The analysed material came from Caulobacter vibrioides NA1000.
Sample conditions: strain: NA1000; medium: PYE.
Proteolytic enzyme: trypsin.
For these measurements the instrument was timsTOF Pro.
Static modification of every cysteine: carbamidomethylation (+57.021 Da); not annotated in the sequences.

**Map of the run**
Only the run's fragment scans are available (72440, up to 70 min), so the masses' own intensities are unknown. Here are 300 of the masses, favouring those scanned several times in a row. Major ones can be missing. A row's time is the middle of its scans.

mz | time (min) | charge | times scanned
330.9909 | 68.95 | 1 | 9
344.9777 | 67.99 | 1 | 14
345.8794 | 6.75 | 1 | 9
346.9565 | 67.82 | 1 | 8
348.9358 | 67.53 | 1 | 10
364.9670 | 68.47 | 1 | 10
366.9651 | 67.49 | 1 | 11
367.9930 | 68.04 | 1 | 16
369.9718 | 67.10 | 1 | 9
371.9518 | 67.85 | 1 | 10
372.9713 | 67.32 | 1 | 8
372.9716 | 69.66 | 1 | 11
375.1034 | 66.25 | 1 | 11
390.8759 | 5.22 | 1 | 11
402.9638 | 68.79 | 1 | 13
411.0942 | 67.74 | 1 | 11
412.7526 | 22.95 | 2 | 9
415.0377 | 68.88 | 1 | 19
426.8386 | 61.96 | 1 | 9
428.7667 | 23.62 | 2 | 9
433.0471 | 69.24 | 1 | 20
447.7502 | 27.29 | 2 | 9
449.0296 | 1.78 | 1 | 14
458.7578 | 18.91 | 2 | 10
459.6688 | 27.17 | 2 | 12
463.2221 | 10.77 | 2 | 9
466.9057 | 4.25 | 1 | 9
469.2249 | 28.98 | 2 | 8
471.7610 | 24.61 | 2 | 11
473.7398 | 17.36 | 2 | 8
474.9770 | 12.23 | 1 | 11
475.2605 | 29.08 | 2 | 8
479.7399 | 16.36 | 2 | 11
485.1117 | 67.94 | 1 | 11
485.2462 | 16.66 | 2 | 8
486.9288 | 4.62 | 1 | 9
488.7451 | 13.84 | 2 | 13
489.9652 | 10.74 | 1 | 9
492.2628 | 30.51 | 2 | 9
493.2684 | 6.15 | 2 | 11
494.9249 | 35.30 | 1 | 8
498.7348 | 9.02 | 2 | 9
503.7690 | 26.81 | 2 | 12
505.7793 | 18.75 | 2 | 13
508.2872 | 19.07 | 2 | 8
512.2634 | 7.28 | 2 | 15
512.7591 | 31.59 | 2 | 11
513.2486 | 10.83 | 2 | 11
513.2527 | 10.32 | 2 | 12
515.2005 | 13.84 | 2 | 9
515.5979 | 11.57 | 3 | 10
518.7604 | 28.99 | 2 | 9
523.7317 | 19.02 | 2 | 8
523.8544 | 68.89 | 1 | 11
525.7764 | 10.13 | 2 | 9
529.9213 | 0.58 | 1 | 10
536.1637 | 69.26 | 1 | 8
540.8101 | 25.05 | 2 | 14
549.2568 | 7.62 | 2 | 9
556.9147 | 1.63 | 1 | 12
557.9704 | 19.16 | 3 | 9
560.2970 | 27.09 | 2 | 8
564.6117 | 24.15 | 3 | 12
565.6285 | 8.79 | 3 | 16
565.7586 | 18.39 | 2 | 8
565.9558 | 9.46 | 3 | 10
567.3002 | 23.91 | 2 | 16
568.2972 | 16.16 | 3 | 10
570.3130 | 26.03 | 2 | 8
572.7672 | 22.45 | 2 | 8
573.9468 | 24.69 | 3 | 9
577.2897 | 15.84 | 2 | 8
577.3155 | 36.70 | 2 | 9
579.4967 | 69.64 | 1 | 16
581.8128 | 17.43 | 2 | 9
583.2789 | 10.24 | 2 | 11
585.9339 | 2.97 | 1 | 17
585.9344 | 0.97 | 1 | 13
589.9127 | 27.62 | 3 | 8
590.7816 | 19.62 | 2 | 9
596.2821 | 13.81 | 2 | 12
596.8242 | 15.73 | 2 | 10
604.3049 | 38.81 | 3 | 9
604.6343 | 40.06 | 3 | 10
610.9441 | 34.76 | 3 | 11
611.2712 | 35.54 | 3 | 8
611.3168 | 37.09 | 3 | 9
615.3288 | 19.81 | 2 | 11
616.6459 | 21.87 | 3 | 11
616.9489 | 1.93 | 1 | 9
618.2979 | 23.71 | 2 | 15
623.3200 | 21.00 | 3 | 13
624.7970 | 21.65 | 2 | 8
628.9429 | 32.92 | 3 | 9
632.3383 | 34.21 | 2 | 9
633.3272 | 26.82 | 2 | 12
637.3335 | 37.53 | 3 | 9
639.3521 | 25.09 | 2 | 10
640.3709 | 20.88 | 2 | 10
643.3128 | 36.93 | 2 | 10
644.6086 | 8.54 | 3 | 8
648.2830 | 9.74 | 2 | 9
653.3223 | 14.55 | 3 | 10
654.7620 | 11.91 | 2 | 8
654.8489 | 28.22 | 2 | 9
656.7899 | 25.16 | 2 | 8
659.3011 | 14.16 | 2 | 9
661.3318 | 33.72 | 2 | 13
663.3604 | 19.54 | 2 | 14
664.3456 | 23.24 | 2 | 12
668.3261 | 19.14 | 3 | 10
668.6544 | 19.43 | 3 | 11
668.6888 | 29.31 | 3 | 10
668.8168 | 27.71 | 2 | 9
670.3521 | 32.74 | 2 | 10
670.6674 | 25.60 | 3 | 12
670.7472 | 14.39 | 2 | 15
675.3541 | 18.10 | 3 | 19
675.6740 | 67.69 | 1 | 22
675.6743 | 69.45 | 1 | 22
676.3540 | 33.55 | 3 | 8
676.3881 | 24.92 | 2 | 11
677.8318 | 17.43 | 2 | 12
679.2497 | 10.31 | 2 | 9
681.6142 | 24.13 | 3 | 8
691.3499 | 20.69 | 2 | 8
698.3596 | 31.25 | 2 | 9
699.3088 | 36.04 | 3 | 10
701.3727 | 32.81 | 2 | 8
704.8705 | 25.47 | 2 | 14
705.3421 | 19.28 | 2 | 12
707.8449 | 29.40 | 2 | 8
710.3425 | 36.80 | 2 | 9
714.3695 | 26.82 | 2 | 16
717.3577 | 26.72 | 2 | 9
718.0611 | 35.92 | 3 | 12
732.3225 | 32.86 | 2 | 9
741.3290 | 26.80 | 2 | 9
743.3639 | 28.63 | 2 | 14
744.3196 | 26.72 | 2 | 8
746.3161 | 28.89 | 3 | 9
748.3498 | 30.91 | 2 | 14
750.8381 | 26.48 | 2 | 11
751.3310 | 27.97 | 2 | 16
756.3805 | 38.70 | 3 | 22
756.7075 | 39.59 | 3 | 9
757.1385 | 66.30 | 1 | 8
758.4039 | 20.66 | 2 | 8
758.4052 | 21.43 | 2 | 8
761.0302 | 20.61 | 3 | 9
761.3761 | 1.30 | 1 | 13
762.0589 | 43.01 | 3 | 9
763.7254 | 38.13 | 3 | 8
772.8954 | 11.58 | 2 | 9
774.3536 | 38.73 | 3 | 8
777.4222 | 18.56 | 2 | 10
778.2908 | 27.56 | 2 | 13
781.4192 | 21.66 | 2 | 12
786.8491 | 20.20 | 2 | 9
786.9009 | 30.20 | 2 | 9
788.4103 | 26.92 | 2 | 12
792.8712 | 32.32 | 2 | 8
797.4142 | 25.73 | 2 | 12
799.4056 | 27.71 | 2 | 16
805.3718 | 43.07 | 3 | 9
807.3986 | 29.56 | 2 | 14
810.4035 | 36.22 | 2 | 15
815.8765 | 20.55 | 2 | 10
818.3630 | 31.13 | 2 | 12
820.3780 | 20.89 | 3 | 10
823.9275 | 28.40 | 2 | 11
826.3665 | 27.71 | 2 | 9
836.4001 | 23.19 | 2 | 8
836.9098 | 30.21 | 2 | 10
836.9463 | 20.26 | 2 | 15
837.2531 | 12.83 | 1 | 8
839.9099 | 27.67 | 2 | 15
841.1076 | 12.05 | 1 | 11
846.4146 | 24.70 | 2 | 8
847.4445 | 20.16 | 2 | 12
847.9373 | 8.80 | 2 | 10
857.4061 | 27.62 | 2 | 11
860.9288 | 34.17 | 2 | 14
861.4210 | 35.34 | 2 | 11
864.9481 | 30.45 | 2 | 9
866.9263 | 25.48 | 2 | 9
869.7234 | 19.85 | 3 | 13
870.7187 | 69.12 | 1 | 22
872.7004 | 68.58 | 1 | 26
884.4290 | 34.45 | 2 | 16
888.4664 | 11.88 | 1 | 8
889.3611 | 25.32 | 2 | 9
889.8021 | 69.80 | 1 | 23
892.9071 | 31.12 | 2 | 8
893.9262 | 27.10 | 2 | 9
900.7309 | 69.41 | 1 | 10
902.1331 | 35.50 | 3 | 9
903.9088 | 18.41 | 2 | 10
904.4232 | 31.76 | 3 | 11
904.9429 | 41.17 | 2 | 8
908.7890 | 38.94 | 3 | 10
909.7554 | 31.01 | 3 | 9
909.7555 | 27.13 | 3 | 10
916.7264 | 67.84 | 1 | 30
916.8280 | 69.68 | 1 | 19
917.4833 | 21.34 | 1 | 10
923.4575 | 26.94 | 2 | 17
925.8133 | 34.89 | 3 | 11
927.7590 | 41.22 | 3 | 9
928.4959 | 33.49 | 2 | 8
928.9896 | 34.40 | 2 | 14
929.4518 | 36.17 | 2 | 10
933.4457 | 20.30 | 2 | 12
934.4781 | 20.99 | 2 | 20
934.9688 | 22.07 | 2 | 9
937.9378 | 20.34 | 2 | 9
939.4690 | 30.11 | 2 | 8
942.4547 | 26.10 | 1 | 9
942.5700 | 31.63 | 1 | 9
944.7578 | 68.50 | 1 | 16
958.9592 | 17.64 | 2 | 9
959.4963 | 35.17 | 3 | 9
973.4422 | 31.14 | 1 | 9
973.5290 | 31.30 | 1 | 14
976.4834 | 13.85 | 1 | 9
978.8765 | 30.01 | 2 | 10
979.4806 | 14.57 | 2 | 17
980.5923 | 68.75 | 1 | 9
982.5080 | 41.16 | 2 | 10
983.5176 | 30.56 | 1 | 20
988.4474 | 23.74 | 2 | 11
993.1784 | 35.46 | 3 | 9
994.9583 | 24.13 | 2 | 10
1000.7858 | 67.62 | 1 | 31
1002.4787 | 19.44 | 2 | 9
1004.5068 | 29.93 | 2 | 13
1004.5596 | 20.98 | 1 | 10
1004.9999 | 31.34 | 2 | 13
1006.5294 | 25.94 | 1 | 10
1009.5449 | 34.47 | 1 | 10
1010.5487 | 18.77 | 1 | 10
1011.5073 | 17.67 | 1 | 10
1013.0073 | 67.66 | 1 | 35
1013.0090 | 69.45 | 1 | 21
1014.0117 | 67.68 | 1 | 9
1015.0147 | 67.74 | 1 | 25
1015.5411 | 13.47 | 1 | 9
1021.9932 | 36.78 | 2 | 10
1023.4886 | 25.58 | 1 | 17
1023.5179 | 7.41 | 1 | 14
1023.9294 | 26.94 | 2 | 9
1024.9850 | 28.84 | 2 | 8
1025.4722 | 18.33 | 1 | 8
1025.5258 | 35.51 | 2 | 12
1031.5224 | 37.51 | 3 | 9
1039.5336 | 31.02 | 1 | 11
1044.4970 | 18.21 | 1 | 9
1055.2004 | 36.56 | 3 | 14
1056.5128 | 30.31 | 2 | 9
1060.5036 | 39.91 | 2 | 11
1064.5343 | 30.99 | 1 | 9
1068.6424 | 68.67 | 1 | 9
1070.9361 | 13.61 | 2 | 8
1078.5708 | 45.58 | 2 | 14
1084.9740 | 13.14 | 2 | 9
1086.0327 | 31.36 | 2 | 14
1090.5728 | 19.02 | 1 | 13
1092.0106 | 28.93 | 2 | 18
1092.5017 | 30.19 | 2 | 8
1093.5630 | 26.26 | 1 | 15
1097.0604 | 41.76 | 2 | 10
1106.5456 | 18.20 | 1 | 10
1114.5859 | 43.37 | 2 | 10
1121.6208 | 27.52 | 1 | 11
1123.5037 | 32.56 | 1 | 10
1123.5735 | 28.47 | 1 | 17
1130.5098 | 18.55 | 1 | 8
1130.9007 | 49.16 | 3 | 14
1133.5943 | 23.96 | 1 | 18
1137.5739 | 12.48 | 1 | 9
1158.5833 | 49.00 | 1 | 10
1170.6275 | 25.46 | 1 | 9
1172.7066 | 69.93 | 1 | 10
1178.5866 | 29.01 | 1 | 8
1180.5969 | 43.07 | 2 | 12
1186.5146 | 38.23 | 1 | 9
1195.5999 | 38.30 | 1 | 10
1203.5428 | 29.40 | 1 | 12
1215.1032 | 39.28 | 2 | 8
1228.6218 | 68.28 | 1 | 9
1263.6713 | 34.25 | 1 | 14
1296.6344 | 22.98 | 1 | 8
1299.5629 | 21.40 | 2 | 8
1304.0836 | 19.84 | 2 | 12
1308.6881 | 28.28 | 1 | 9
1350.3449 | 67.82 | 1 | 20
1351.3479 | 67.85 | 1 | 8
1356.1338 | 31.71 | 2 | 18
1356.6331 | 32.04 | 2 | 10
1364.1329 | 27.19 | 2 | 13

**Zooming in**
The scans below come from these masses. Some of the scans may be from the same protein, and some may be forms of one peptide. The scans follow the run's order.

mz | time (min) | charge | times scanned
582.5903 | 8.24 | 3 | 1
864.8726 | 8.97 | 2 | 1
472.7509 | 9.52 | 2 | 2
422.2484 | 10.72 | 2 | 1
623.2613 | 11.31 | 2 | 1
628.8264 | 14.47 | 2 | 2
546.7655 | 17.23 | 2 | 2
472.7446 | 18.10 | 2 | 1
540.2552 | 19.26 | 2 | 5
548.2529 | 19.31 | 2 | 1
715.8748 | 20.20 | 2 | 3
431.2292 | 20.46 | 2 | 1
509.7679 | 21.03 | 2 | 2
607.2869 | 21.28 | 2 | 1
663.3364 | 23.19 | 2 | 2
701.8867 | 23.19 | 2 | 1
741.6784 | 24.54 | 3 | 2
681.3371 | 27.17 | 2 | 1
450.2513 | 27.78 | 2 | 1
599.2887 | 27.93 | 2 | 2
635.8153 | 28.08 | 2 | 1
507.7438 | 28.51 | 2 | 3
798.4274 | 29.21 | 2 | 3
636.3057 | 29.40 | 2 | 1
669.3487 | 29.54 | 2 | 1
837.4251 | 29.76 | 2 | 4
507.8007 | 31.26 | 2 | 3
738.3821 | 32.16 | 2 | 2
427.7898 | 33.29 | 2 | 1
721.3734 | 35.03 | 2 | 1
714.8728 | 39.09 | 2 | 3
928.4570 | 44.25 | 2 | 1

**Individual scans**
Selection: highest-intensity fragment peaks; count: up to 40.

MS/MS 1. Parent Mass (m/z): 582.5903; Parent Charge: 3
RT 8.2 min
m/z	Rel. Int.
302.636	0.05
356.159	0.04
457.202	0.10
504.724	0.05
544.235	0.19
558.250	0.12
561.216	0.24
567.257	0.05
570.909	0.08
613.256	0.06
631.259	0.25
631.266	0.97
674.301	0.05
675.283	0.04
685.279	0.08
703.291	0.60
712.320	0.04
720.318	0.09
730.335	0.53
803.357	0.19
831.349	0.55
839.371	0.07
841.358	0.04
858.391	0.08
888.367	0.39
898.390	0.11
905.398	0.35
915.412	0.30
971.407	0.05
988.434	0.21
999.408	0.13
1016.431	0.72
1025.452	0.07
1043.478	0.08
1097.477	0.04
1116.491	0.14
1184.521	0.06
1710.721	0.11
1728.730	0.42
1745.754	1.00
What it could be:
* HNGHDAAQGQVSSTEAH, confident
Protein: Efflux pump membrane transporter (acrB2, A0A0H3C4R5)
Matched peaks: {"y3": 356.159, "y4": 457.202, "y5": 544.235, "y6": 631.266, "y7": 730.335, "y8": 858.391, "y9": 915.412, "y10": 1043.478, "b5": 561.216, "b7": 703.291, "b8": 831.349, "b9": 888.367, "b10": 1016.431, "b11++": 558.250, "y6-H2O": 613.256, "y7-H2O": 712.320, "y8-NH3": 841.358, "y9-NH3": 898.390, "y10-H2O": 1025.452, "b7-H2O": 685.279, "b10-NH3": 999.408, "b11-H2O": 1097.477, "b12-H2O": 1184.521, "a8": 803.357, "a10": 988.434, "precursor": 1745.754}

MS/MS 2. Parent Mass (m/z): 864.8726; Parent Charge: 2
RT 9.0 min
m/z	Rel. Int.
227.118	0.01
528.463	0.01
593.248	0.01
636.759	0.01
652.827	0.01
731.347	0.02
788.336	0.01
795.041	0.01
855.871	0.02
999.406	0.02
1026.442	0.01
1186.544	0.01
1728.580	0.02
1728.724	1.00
What it could be:
* HN(-nh3)GHDAAQGQVSSTEAH, doubtful
* HNGHDAAQ(-nh3)GQVSSTEAH, doubtful
* HNGHDAAQGQ(-nh3)VSSTEAH, doubtful
Protein: Efflux pump membrane transporter (acrB2, A0A0H3C4R5), if the peptide is right
Matched peaks, taking the likeliest candidate: {"y2": 227.118, "b10": 999.406, "b12++": 593.248, "b13++": 636.759, "y10-NH3": 1026.442, "precursor-H2O++": 855.871, "precursor": 1728.724}

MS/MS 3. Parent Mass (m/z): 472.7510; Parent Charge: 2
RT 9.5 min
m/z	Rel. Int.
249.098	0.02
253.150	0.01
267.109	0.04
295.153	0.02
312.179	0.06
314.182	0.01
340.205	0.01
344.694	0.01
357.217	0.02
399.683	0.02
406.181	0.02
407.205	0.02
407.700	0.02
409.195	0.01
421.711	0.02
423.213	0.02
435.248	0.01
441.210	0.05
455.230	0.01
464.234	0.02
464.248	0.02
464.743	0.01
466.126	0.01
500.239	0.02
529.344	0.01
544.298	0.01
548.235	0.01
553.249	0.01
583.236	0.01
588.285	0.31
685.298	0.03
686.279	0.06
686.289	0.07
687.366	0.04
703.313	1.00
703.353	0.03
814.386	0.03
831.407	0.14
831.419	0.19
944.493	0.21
What it could be:
* LKDFEHR, confident
Protein: Efflux pump membrane transporter (acrB2, A0A0H3C4R5)
Matched peaks: {"y2": 312.179, "y4": 588.285, "y5": 703.313, "y6": 831.407, "b3": 357.217, "y2-NH3": 295.153, "y3-H2O": 423.213, "y5-H2O": 685.298, "y5-NH3": 686.289, "y6-NH3": 814.386, "y6-H2O++": 407.205, "y6-NH3++": 407.700, "precursor-NH3++": 464.234, "precursor": 944.493, "EH-H2O internal": 249.098, "EH internal": 267.109}

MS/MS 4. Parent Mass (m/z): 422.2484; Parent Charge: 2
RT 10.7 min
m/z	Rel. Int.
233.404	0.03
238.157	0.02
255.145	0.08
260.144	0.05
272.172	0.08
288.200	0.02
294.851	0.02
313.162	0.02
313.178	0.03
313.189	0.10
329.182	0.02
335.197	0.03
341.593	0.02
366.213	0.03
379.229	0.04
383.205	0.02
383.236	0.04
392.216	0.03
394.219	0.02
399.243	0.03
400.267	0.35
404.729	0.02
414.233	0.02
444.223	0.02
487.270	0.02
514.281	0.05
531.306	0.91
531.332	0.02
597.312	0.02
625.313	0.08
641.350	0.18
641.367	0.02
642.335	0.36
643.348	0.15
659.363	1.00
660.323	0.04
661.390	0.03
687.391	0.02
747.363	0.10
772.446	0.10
What it could be:
* ALQMKPR, confident
Protein: Iron-regulated membrane protein (CCNA_01860, A0A0H3C8Z2)
Matched peaks: {"y2": 272.172, "y3": 400.267, "y4": 531.306, "y5": 659.363, "y6": 772.446, "b3": 313.189, "b4": 444.223, "b6++": 335.197, "y2-NH3": 255.145, "y3-NH3": 383.236, "y4-NH3": 514.281, "y5-NH3": 642.335, "MK internal": 260.144}

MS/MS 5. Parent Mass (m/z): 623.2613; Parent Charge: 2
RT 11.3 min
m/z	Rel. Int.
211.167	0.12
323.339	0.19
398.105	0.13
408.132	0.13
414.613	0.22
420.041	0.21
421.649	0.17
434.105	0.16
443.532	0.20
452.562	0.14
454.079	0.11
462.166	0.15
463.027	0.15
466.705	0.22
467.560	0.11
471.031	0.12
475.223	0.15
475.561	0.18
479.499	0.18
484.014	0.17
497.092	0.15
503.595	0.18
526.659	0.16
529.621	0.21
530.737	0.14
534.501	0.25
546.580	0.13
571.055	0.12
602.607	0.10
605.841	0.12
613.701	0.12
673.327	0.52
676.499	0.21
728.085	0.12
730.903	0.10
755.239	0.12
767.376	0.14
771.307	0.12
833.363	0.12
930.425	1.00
What it could be:
* EGEPCPTPACK, fairly confident
Protein: Formamidopyrimidine-DNA glycosylase (mutM, B8GVY4)
Matched peaks: {"y6": 673.327, "y7": 833.363, "y8": 930.425, "b7": 771.307}

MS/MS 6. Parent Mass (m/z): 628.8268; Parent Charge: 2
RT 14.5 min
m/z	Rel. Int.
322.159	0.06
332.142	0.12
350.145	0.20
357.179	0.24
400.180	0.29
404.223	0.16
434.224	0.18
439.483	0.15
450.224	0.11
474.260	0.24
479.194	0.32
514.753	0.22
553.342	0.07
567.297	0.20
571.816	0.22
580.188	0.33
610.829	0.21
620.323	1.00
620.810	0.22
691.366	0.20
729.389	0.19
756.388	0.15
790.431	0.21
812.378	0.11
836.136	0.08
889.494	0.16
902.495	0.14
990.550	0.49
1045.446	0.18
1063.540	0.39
What it could be:
* EHTVVAGDTLSK, fairly confident
Protein: Potassium binding protein Kbp (CCNA_02779, A0A0H3C9Z0)
Matched peaks: {"y6": 620.323, "y7": 691.366, "y8": 790.431, "y9": 889.494, "y10": 990.550, "b3-H2O": 350.145}

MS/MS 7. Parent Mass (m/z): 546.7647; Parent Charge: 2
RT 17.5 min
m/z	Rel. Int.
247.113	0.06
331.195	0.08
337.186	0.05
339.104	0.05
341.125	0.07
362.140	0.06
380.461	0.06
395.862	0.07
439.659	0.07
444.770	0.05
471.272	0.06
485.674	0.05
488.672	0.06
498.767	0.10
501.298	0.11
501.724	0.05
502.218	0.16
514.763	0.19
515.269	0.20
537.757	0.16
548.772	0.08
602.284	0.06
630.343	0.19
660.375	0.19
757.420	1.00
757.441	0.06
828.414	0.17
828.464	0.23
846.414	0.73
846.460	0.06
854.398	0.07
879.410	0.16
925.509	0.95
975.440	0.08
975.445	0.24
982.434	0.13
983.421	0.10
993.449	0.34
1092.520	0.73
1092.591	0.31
What it could be:
* VM(ox)SEEGLSPK, confident
Protein: Efflux pump membrane transporter (acrB2, A0A0H3C4R5)
Matched peaks: {"y3": 331.195, "y5": 501.298, "y6": 630.343, "y8": 846.414, "y9": 993.449, "b2": 247.113, "y8-H2O": 828.414, "y9-H2O": 975.445, "precursor-CH4SO++": 514.763, "precursor-H2O++": 537.757, "precursor": 1092.520, "precursor-CH4SO++ 13C": 515.269}

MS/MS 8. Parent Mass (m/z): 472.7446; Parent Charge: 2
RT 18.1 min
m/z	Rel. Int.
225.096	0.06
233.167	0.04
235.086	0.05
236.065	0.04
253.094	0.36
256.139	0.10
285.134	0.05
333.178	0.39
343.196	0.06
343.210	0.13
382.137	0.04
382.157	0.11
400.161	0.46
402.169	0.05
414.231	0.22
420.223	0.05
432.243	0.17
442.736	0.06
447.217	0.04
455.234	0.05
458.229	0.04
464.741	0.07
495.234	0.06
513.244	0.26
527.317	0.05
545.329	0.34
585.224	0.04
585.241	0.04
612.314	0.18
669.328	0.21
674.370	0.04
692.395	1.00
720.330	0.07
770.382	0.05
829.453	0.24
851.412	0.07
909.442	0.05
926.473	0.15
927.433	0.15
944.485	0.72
What it could be:
* DHFLVGEK, confident
Protein: Efflux pump membrane transporter (acrB2, A0A0H3C4R5)
Matched peaks: {"y3": 333.178, "y4": 432.243, "y5": 545.329, "y6": 692.395, "y7": 829.453, "b2": 253.094, "b3": 400.161, "b4": 513.244, "b5": 612.314, "b6": 669.328, "y4-H2O": 414.231, "y5-H2O": 527.317, "b2-H2O": 235.086, "b4-H2O": 495.234, "a2": 225.096, "precursor": 944.485, "HF internal": 285.134}

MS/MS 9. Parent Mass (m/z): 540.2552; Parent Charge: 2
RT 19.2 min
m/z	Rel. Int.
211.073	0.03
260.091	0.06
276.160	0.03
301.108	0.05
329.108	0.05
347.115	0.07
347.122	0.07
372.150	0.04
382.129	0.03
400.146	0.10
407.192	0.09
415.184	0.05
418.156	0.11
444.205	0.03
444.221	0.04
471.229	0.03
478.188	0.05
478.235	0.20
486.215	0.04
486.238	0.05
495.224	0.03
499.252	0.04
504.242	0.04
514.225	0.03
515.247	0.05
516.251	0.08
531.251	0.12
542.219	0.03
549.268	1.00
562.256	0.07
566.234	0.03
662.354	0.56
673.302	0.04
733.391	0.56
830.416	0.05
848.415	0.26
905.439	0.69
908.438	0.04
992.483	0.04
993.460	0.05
What it could be:
* SSGDAIAAMEK, confident
Protein: Efflux pump membrane transporter (acrB2, A0A0H3C4R5)
Matched peaks: {"y2": 276.160, "y3": 407.192, "y4": 478.235, "y5": 549.268, "y6": 662.354, "y7": 733.391, "y8": 848.415, "y9": 905.439, "y10": 992.483, "b4": 347.122, "b5": 418.156, "b6": 531.251, "b8": 673.302, "y8-H2O": 830.416, "y9-H2O++": 444.221, "b4-H2O": 329.108, "b5-H2O": 400.146}

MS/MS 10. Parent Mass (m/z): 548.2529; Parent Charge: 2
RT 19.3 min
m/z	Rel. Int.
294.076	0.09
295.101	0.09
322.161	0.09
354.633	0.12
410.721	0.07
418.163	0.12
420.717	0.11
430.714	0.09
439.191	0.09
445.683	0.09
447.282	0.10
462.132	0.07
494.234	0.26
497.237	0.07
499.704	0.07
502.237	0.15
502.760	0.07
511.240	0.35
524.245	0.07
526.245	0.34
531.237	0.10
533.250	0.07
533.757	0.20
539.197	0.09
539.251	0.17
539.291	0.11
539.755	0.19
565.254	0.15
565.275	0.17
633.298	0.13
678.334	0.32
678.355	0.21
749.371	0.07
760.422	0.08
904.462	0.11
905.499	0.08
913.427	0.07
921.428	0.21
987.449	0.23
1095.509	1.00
Relative to scan 9, the neutral mass is about 16.00 Da heavier. Recurring here: that scan's b5. Moved by the same mass: that scan's y4 to 494.234, y5 to 565.275, y6 to 678.355, y7 to 749.371, y9 to 921.428.
What it could be:
* SSGDAIAAM(ox)EK, confident
Protein: Efflux pump membrane transporter (acrB2, A0A0H3C4R5)
Matched peaks: {"y4": 494.234, "y5": 565.275, "y6": 678.355, "y7": 749.371, "y9": 921.428, "b5": 418.163, "b6": 531.237, "precursor-H2O++": 539.251, "precursor": 1095.509, "precursor-H2O++ 13C": 539.755}

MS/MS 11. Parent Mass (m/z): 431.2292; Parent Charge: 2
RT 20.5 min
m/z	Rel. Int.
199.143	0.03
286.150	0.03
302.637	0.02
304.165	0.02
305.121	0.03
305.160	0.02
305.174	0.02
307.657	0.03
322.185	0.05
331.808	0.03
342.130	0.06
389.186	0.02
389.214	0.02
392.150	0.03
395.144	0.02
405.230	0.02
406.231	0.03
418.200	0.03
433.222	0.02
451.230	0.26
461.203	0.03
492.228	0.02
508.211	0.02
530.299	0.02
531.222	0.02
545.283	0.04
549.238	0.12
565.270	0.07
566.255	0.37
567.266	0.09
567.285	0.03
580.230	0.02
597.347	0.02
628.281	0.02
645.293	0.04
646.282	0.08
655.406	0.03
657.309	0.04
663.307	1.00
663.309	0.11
What it could be:
* VVPDEFR, confident
Protein: Beta-barrel assembly machine (BAM) protein BamF (bamF, A0A0H3C6G4)
Matched peaks: {"y2": 322.185, "y3": 451.230, "y4": 566.255, "y5": 663.309, "b2": 199.143, "y2-NH3": 305.160, "y3-H2O": 433.222, "y5-H2O": 645.293, "y5-NH3": 646.282, "PDE internal": 342.130}

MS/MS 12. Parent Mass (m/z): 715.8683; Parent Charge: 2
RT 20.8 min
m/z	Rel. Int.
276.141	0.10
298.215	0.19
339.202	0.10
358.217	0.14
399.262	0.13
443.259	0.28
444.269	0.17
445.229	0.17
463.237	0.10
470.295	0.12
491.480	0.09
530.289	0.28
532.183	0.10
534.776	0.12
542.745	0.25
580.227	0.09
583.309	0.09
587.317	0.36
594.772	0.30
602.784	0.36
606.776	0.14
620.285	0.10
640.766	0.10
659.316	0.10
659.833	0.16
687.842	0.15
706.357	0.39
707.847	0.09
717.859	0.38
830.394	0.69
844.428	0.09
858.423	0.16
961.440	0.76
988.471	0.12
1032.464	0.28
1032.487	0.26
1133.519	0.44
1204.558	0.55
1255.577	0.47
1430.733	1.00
What it could be:
* LIATAMNEGSPQAK, confident
Protein: PaaI-family thioesterase (CCNA_03760, A0A0H3CE86)
Matched peaks: {"y4": 443.259, "y5": 530.289, "y6": 587.317, "y8": 830.394, "y9": 961.440, "y10": 1032.487, "y11": 1133.519, "y12": 1204.558, "y12++": 602.784, "y13++": 659.316, "b3": 298.215, "b4": 399.262, "b5": 470.295, "b8": 844.428, "b10": 988.471, "precursor": 1430.733}

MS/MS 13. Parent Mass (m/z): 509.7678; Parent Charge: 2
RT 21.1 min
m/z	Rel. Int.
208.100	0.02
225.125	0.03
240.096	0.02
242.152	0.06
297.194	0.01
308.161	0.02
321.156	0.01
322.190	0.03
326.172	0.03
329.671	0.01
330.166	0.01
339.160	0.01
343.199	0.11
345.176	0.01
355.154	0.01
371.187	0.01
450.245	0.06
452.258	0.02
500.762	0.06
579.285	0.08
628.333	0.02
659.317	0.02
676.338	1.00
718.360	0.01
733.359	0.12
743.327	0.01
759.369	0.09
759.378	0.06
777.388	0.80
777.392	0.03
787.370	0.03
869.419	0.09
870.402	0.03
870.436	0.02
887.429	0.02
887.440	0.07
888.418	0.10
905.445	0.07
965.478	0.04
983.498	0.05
What it could be:
* LQTPEQFR, confident
Protein: Efflux pump membrane transporter (acrB2, A0A0H3C4R5)
Matched peaks: {"y2": 322.190, "y3": 450.245, "y4": 579.285, "y5": 676.338, "y6": 777.388, "y7": 905.445, "b2": 242.152, "b3": 343.199, "y5-NH3": 659.317, "y5-H2O++": 329.671, "y5-NH3++": 330.166, "y6-H2O": 759.378, "y7-H2O": 887.440, "y7-NH3": 888.418, "b2-NH3": 225.125, "b3-NH3": 326.172, "precursor-H2O++": 500.762}

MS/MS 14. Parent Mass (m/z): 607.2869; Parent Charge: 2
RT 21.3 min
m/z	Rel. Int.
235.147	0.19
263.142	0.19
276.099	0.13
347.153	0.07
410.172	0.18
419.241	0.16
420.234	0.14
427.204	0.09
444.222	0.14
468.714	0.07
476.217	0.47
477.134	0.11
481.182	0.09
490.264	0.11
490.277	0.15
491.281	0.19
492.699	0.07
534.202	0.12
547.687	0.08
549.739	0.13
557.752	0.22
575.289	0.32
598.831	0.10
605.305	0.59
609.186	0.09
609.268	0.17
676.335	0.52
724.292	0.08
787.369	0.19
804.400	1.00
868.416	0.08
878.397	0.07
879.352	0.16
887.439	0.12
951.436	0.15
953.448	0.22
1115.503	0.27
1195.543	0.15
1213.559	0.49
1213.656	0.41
What it could be:
* VYM(ox)QADAPFR, confident
Protein: Efflux pump membrane transporter (acrB2, A0A0H3C4R5)
Matched peaks: {"y3": 419.241, "y4": 490.277, "y5": 605.305, "y6": 676.335, "y7": 804.400, "y8": 951.436, "y8++": 476.217, "y9++": 557.752, "b2": 263.142, "b3": 410.172, "b5": 609.268, "b6": 724.292, "y7-NH3": 787.369, "y8-CH4SO": 887.439, "y8-CH4SO++": 444.222, "a2": 235.147, "precursor-CH4SO++": 575.289, "precursor": 1213.559, "M(ox)Q internal": 276.099}

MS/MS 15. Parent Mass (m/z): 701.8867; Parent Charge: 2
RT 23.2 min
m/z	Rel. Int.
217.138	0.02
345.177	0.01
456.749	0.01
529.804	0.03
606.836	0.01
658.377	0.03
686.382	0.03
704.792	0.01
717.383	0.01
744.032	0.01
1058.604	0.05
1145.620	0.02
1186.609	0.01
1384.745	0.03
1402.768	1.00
What it could be:
* SGISPFKPSGNIAK, fairly confident
Protein: Formamidopyrimidine-DNA glycosylase (mutM, B8GVY4)
Matched peaks: {"y7": 686.382, "y10": 1058.604, "y10++": 529.804, "y11": 1145.620, "y13++": 658.377, "b4": 345.177, "b7": 717.383, "precursor": 1402.768}

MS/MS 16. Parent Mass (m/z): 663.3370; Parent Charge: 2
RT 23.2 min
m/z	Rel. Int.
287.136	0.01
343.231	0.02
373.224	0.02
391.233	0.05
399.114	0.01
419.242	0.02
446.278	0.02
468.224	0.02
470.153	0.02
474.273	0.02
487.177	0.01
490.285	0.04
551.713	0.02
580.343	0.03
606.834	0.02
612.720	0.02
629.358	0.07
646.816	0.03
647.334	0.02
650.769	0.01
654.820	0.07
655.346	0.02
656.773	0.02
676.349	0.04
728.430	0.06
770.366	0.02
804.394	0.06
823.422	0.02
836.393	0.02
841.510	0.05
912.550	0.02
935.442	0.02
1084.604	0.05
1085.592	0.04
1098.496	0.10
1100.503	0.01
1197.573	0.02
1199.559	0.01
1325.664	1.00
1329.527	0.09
Relative to scan 14, this peptide measures about 112.10 Da heavier. Recurring here: scan 14's y3, y4, y6 and y7. Moved by the same mass: that scan's b6 to 836.393 (b7 here).
What it could be:
* KVYMQADAPFR, confident
Protein: Efflux pump membrane transporter (acrB2, A0A0H3C4R5)
Matched peaks: {"y3": 419.242, "y4": 490.285, "y6": 676.349, "y7": 804.394, "y8": 935.442, "y8++": 468.224, "y9": 1098.496, "y10": 1197.573, "b3": 391.233, "b7": 836.393, "b3-H2O": 373.224, "precursor-NH3++": 654.820, "precursor": 1325.664}

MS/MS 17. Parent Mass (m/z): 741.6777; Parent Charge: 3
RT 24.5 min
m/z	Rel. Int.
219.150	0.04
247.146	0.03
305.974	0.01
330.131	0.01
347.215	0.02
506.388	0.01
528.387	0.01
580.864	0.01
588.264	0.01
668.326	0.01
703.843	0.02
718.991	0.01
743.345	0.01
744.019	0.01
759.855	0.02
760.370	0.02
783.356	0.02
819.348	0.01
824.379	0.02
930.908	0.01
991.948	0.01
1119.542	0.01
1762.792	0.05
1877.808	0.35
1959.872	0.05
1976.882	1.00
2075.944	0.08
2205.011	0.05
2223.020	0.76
What it could be:
* FVVDDENGDLAHKDESFASK, confident
Protein: Beta-barrel assembly machine (BAM) protein BamF (bamF, A0A0H3C6G4)
Matched peaks: {"y6": 668.326, "y7": 783.356, "y10": 1119.542, "y14++": 759.855, "y15++": 824.379, "y16": 1762.792, "y17": 1877.808, "y18": 1976.882, "y19": 2075.944, "b2": 247.146, "b7": 819.348, "y17-NH3++": 930.908, "y18-NH3": 1959.872, "a2": 219.150, "precursor": 2223.020, "VDD internal": 330.131}

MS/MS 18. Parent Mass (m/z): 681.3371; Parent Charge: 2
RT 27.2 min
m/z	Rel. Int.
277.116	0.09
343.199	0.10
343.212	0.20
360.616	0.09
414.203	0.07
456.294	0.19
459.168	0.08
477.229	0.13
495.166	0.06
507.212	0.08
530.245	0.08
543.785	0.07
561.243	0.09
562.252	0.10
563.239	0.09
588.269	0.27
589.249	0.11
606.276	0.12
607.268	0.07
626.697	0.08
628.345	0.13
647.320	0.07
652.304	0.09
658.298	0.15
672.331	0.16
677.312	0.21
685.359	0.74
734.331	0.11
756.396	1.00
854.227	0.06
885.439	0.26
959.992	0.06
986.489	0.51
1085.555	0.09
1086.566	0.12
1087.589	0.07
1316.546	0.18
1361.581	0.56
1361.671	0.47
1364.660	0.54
What it could be:
* FEVTEAGGDIPAR, confident
Protein: Iron-regulated membrane protein (CCNA_01860, A0A0H3C8Z2)
Matched peaks: {"y3": 343.212, "y4": 456.294, "y6": 628.345, "y7": 685.359, "y8": 756.396, "y9": 885.439, "y10": 986.489, "y11": 1085.555, "b2": 277.116, "b4": 477.229, "b5": 606.276, "b6": 677.312, "b7": 734.331, "b5-H2O": 588.269, "precursor-H2O++": 672.331, "precursor": 1361.671, "y11 13C": 1086.566}

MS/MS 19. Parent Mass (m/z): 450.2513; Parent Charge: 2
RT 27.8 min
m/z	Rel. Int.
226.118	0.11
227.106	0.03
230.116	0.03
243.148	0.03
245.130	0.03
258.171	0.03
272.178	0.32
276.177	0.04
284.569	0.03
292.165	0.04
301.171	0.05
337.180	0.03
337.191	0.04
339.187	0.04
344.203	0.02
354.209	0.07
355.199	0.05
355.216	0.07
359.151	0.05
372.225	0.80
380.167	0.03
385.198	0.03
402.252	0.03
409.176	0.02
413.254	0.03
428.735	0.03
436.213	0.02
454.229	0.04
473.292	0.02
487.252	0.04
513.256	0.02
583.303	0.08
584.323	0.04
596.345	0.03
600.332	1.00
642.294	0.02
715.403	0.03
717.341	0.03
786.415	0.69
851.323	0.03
What it could be:
* IWLDPQK, confident
Protein: Efflux pump membrane transporter (acrB2, A0A0H3C4R5)
Matched peaks: {"y3": 372.225, "y4": 487.252, "y5": 600.332, "y6": 786.415, "b3": 413.254, "y3-NH3": 355.199, "y5-NH3": 583.303, "y6-NH3++": 385.198, "a2": 272.178, "PQ internal": 226.118, "LDPQ internal": 454.229}

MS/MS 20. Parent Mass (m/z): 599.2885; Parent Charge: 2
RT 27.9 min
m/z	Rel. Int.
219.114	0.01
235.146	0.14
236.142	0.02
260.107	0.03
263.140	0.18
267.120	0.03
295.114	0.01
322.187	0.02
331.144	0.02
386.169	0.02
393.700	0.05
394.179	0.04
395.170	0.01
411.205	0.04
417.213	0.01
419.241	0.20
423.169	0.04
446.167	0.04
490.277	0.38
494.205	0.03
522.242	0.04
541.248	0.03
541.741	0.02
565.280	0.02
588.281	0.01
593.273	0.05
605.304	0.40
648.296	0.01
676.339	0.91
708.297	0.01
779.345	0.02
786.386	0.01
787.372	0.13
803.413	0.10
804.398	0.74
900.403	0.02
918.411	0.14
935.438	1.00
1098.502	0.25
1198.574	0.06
Compared with scan 14, the neutral mass is about 16.00 Da lighter. Recurring here: that scan's b2, y3, y4, y5, y6 and y7. Shifted by that mass: that scan's b3 to 394.179, b5 to 593.273, b6 to 708.297, y8 to 935.438.
What it could be:
* VYMQADAPFR, confident
Protein: Efflux pump membrane transporter (acrB2, A0A0H3C4R5)
Matched peaks: {"y2": 322.187, "y3": 419.241, "y4": 490.277, "y5": 605.304, "y6": 676.339, "y7": 804.398, "y8": 935.438, "y9": 1098.502, "b2": 263.140, "b3": 394.179, "b4": 522.242, "b5": 593.273, "b6": 708.297, "b7": 779.345, "y5-NH3": 588.281, "y7-H2O": 786.386, "y7-NH3": 787.372, "y7-H2O++": 393.700, "y8-NH3": 918.411, "a2": 235.146, "a5": 565.280, "MQ internal": 260.107, "MQA internal": 331.144, "QADA internal": 386.169, "YMQ internal": 423.169, "MQAD internal": 446.167, "YMQA internal": 494.205}

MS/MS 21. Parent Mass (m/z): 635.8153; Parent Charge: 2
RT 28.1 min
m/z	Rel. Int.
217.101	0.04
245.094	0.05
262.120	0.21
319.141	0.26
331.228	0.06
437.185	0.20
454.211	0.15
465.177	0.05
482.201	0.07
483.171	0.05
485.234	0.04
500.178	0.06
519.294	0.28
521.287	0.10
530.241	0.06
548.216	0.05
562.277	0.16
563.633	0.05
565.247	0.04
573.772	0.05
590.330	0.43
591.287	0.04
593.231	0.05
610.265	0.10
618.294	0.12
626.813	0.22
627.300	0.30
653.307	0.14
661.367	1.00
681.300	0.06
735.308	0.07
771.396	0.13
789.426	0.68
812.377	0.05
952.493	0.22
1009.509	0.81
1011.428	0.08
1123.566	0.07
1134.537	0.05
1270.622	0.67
What it could be:
* FNGYQAAGMAIK, confident
Protein: Efflux pump membrane transporter (acrB2, A0A0H3C4R5)
Matched peaks: {"y3": 331.228, "y5": 519.294, "y6": 590.330, "y7": 661.367, "y8": 789.426, "y9": 952.493, "y10": 1009.509, "y11": 1123.566, "y11++": 562.277, "b2": 262.120, "b3": 319.141, "b4": 482.201, "b5": 610.265, "b6": 681.300, "b10": 1011.428, "b2-NH3": 245.094, "b4-NH3": 465.177, "b5-NH3": 593.231, "b7-NH3": 735.308, "precursor-H2O++": 626.813, "precursor-NH3++": 627.300, "precursor": 1270.622}

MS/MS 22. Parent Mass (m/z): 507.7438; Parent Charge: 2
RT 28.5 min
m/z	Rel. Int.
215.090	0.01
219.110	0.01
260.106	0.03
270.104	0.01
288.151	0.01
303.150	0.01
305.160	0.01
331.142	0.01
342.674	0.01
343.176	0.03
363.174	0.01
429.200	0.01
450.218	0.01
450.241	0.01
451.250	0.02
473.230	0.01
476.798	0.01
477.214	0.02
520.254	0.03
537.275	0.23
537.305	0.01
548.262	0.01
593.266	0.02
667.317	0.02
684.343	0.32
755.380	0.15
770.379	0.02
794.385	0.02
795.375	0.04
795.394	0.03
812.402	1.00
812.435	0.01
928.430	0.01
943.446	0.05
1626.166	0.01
What it could be:
* AMGAFSQFR, confident
Protein: Efflux pump membrane transporter (acrB2, A0A0H3C4R5)
Matched peaks: {"y3": 450.241, "y4": 537.275, "y5": 684.343, "y5++": 342.674, "y6": 755.380, "y7": 812.402, "y8": 943.446, "b3": 260.106, "b4": 331.142, "y2-NH3": 305.160, "y4-NH3": 520.254, "y5-NH3": 667.317, "y7-H2O": 794.385, "y7-NH3": 795.375, "AF internal": 219.110}

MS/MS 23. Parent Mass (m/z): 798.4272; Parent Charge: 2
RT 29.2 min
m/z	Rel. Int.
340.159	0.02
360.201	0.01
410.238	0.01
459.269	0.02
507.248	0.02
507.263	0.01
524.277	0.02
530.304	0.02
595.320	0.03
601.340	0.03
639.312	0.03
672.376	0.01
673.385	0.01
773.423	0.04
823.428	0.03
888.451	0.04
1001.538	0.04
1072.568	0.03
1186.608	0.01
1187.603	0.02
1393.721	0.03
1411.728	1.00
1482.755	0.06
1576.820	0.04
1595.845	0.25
What it could be:
* LAPGANALDTAAAVNAR, confident
Protein: Efflux pump membrane transporter (acrB2, A0A0H3C4R5)
Matched peaks: {"y3": 360.201, "y4": 459.269, "y5": 530.304, "y6": 601.340, "y7": 672.376, "y8": 773.423, "y9": 888.451, "y10": 1001.538, "y11": 1072.568, "y12": 1186.608, "y15": 1411.728, "y16": 1482.755, "b5": 410.238, "b6": 524.277, "b7": 595.320, "b9": 823.428, "y15-H2O": 1393.721, "b6-NH3": 507.263, "precursor": 1595.845, "PGAN internal": 340.159}

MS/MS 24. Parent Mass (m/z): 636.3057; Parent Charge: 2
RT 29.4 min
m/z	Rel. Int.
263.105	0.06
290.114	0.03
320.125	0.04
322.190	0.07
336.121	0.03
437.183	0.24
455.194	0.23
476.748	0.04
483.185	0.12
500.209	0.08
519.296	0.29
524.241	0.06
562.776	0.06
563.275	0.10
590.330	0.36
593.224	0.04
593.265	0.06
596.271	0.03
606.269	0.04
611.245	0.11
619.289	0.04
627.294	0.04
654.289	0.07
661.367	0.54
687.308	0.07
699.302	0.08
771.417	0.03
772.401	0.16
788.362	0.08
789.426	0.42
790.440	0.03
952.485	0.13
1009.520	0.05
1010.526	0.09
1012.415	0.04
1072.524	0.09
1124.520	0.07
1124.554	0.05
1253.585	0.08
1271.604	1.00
Against scan 21, this peptide measures about 0.98 Da heavier. Recurring here: scan 21's y5, y6, y7, y8, y9 and y10. Shifted by that mass: scan 21's b2 to 263.105, b3 to 320.125, b4 to 483.185, b5 to 611.245, b10 to 1012.415.
What it could be:
* FN(deam)GYQAAGMAIK, confident
Protein: Efflux pump membrane transporter (acrB2, A0A0H3C4R5)
Matched peaks: {"y5": 519.296, "y6": 590.330, "y7": 661.367, "y8": 789.426, "y9": 952.485, "y9++": 476.748, "y10": 1009.520, "y11": 1124.554, "y11++": 562.776, "b2": 263.105, "b3": 320.125, "b4": 483.185, "b5": 611.245, "b10": 1012.415, "y8-NH3": 772.401, "b5-H2O": 593.224, "a4": 455.194, "precursor-H2O++": 627.294, "precursor": 1271.604, "N(deam)GY internal": 336.121}

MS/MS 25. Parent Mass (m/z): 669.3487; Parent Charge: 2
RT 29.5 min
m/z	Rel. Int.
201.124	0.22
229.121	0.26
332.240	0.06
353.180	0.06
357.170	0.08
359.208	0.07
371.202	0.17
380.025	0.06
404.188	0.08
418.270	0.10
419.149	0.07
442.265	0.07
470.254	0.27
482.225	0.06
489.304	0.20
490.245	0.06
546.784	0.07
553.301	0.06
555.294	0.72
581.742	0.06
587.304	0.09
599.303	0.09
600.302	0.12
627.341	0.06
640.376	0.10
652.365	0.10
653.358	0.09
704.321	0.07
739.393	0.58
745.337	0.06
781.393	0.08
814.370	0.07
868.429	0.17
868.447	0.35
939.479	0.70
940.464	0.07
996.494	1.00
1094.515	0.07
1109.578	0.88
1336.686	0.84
What it could be:
* VELGAESYASIAK, confident
Protein: Efflux pump membrane transporter (acrB2, A0A0H3C4R5)
Matched peaks: {"y4": 418.270, "y5": 489.304, "y6": 652.365, "y7": 739.393, "y8": 868.447, "y9": 939.479, "y10": 996.494, "y11": 1109.578, "y11++": 555.294, "b2": 229.121, "b5": 470.254, "b6": 599.303, "y10-NH3++": 490.245, "y11-NH3++": 546.784, "a2": 201.124, "a5": 442.265}

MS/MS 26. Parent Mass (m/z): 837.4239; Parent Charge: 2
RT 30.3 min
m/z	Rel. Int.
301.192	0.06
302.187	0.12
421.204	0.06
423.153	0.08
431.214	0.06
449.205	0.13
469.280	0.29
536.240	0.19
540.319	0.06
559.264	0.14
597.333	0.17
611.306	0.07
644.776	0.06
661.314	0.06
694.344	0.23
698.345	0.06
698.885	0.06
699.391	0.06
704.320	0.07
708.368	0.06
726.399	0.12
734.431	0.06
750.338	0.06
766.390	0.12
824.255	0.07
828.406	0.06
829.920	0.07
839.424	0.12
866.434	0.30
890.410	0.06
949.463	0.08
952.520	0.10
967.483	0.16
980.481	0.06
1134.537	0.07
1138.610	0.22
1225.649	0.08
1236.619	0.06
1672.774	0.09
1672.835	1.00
What it could be:
* YN(deam)GLSSVNIQGAPAPGK, fairly confident
Protein: Efflux pump membrane transporter (acrB2, A0A0H3C4R5)
Matched peaks: {"y3": 301.192, "y5": 469.280, "y6": 540.319, "y7": 597.333, "y10": 952.520, "y12": 1138.610, "y13": 1225.649, "b4": 449.205, "b5": 536.240, "b9": 949.463, "b11": 1134.537, "y8-NH3": 708.368, "b7-H2O": 704.320}

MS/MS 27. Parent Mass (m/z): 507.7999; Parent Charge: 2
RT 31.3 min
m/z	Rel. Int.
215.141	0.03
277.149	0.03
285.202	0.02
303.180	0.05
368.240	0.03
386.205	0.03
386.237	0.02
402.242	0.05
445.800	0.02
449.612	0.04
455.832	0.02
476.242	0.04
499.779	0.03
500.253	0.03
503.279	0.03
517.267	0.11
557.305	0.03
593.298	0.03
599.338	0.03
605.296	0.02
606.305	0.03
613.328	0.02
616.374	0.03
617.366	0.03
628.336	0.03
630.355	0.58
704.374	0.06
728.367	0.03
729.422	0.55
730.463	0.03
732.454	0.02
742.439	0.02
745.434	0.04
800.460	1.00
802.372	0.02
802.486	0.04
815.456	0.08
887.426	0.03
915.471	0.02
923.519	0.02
What it could be:
* TLAVLDQVR, confident
Protein: Efflux pump membrane transporter (acrB2, A0A0H3C4R5)
Matched peaks: {"y3": 402.242, "y4": 517.267, "y5": 630.355, "y6": 729.422, "y7": 800.460, "b2": 215.141, "y4-NH3": 500.253, "y5-NH3": 613.328}

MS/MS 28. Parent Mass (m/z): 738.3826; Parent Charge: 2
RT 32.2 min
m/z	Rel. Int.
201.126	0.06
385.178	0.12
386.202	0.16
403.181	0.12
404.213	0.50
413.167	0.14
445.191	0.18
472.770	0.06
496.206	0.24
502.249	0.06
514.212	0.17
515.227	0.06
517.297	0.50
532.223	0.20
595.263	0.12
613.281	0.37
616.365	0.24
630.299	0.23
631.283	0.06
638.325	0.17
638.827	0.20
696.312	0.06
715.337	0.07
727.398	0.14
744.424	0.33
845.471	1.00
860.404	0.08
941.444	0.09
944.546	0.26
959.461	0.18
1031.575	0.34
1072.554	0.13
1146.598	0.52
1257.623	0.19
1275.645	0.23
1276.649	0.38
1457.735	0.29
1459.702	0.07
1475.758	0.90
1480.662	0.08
What it could be:
* TVEDSVTQVIEQK, confident
Protein: Efflux pump membrane transporter (acrB2, A0A0H3C4R5)
Matched peaks: {"y3": 404.213, "y4": 517.297, "y5": 616.365, "y6": 744.424, "y7": 845.471, "y8": 944.546, "y8++": 472.770, "y9": 1031.575, "y10": 1146.598, "y11": 1275.645, "y11++": 638.325, "b2": 201.126, "b4": 445.191, "b5": 532.223, "b6": 631.283, "b8": 860.404, "b9": 959.461, "b10": 1072.554, "y3-H2O": 386.202, "y6-NH3": 727.398, "y11-H2O": 1257.623, "b5-H2O": 514.212, "b6-H2O": 613.281, "b9-H2O": 941.444, "precursor": 1475.758, "DSVT internal": 403.181, "y11++ 13C": 638.827}

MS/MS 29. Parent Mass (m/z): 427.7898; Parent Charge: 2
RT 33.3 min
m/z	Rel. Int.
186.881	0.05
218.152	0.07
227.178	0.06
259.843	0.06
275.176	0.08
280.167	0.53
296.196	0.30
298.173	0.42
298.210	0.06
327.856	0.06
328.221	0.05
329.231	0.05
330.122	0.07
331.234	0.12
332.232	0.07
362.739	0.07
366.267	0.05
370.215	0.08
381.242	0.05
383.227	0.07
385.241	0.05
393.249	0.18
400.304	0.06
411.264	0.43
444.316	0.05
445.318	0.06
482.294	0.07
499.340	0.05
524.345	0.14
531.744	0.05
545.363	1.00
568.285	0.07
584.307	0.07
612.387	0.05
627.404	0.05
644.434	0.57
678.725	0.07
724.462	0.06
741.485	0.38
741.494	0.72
What it could be:
* LPVTLLAK, confident
Protein: CDP-diacylglycerol--glycerol-3-phosphate 3-phosphatidyltransferase (CCNA_03002, A0A0H3CAH8)
Matched peaks: {"y2": 218.152, "y3": 331.234, "y4": 444.316, "y5": 545.363, "y6": 644.434, "y7": 741.485, "b4": 411.264, "b5": 524.345, "y6-NH3": 627.404, "y7-NH3": 724.462, "y7-NH3++": 362.739, "b4-H2O": 393.249, "PVT-H2O internal": 280.167, "PVT internal": 298.173, "LLA internal": 298.210, "TLL internal": 328.221}

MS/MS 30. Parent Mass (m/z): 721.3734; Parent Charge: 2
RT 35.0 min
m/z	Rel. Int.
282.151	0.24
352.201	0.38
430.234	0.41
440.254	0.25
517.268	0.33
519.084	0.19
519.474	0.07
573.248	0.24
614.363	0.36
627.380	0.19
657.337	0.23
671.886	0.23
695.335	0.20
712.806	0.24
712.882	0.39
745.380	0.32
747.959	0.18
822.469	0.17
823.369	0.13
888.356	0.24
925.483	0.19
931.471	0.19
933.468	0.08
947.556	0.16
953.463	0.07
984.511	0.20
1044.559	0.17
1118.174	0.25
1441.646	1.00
What it could be:
* AGPTALWEVSPSAR, fairly confident
Protein: Potassium binding protein Kbp (CCNA_02779, A0A0H3C9Z0)
Matched peaks: {"y4": 430.234, "y5": 517.268, "y7": 745.380, "y8": 931.471, "y9": 1044.559, "y12++": 657.337, "b9": 925.483}

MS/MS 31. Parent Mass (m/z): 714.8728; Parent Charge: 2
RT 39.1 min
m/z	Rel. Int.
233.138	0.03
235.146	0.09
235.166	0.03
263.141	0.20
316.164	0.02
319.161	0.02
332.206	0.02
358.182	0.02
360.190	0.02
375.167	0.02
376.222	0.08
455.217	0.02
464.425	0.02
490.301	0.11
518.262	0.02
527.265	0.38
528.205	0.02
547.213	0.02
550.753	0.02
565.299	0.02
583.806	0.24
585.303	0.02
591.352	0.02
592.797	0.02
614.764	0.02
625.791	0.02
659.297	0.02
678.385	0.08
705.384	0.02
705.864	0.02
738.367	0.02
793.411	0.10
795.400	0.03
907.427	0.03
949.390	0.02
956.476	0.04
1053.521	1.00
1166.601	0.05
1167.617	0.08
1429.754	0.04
What it could be:
* YVIPYDSTPFVK, confident
Protein: Efflux pump membrane transporter (acrB2, A0A0H3C4R5)
Matched peaks: {"y4": 490.301, "y5": 591.352, "y6": 678.385, "y7": 793.411, "y8": 956.476, "y9": 1053.521, "y9++": 527.265, "y10": 1166.601, "y10++": 583.806, "b2": 263.141, "b3": 376.222, "y9-H2O++": 518.262, "a2": 235.146, "precursor-H2O++": 705.864}

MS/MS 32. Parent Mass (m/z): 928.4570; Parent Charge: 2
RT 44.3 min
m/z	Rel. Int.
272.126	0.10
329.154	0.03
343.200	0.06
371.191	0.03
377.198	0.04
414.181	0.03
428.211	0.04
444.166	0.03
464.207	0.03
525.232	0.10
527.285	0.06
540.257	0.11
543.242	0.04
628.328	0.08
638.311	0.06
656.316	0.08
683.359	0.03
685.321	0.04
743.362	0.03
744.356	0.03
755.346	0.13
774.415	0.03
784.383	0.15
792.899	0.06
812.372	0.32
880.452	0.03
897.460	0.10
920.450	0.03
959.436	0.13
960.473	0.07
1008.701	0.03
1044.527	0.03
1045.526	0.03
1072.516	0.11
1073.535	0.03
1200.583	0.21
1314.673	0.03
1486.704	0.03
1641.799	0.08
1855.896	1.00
What it could be:
* VDGVGDIQLFGSQYAMR, confident
Protein: Efflux pump membrane transporter (acrB2, A0A0H3C4R5)
Matched peaks: {"y3": 377.198, "y4": 540.257, "y6": 755.346, "y7": 812.372, "y8": 959.436, "y9": 1072.516, "y10": 1200.583, "y13++": 743.362, "y14++": 792.899, "y15": 1641.799, "b3": 272.126, "b4": 371.191, "b5": 428.211, "b6": 543.242, "b7": 656.316, "b8": 784.383, "b9": 897.460, "b10": 1044.527, "b6-H2O": 525.232, "b7-H2O": 638.311, "b9-NH3": 880.452, "a7": 628.328, "precursor": 1855.896, "b10 13C": 1045.526}

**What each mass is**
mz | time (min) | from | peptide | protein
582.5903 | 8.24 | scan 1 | HNGHDAAQGQVSSTEAH | acrB2
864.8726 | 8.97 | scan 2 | HN(-nh3)GHDAAQGQVSSTEAH (only a guess) | acrB2, if the peptide is right
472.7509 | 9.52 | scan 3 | LKDFEHR | acrB2
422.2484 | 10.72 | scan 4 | ALQMKPR | Iron-regulated membrane protein (A0A0H3C8Z2)
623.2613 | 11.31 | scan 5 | EGEPCPTPACK | mutM
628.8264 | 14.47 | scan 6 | EHTVVAGDTLSK | Potassium binding protein Kbp (A0A0H3C9Z0)
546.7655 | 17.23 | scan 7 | VM(ox)SEEGLSPK | acrB2
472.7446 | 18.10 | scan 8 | DHFLVGEK | acrB2
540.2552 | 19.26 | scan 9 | SSGDAIAAMEK | acrB2
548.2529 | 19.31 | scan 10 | SSGDAIAAM(ox)EK | acrB2
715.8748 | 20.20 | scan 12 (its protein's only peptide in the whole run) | LIATAMNEGSPQAK | PaaI-family thioesterase (A0A0H3CE86) (rests on one peptide)
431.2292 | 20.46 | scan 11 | VVPDEFR | bamF
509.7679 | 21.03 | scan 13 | LQTPEQFR | acrB2
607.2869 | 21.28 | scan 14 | VYM(ox)QADAPFR | acrB2
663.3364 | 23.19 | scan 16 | KVYMQADAPFR | acrB2
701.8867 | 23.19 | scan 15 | SGISPFKPSGNIAK | mutM
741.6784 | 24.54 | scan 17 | FVVDDENGDLAHKDESFASK | bamF
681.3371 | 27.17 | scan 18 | FEVTEAGGDIPAR | Iron-regulated membrane protein (A0A0H3C8Z2)
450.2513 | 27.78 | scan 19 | IWLDPQK | acrB2
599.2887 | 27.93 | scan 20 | VYMQADAPFR | acrB2
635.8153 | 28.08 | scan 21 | FNGYQAAGMAIK | acrB2
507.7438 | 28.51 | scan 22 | AMGAFSQFR | acrB2
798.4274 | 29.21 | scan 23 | LAPGANALDTAAAVNAR | acrB2
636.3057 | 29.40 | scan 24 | FN(deam)GYQAAGMAIK | acrB2
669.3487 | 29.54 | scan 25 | VELGAESYASIAK | acrB2
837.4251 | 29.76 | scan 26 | YN(deam)GLSSVNIQGAPAPGK | acrB2
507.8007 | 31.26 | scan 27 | TLAVLDQVR | acrB2
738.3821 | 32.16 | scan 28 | TVEDSVTQVIEQK | acrB2
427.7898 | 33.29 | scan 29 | LPVTLLAK | CDP-diacylglycerol--glycerol-3-phosphate 3-phosphatidyltransferase (A0A0H3CAH8)
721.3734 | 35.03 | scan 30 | AGPTALWEVSPSAR | Potassium binding protein Kbp (A0A0H3C9Z0)
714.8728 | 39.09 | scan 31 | YVIPYDSTPFVK | acrB2
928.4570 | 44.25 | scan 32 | VDGVGDIQLFGSQYAMR | acrB2

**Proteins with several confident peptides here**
- Scans 1, 3, 7, 8, 9, 10, 13, 14, 16, 19, 20, 21, 22, 23, 24, 25, 26, 27, 28, 31 and 32: 18 peptides of Efflux pump membrane transporter (acrB2, A0A0H3C4R5). These scans cover residues 57-69, 170-193, 241-248, 269-310, 324-335, 420-429, 587-603, 631-637, 651-659, 769-779, 818-845 and 1035-1051 of its 1051 residues. Scan 2 may belong here too.
- Scans 4 and 18: 2 peptides of Iron-regulated membrane protein (CCNA_01860, A0A0H3C8Z2). These scans cover residues 83-95 and 180-186 of its 381 residues.
- Scans 5 and 15: 2 peptides of Formamidopyrimidine-DNA glycosylase (mutM, B8GVY4). These scans cover residues 195-208 and 256-266 of its 287 residues.
- Scans 6 and 30: 2 peptides of Potassium binding protein Kbp (CCNA_02779, A0A0H3C9Z0). These scans cover residues 337-350 and 397-408 of its 454 residues.
- Scans 11 and 17: 2 peptides of Beta-barrel assembly machine (BAM) protein BamF (bamF, A0A0H3C6G4). These scans cover residues 35-41 and 110-129 of its 189 residues.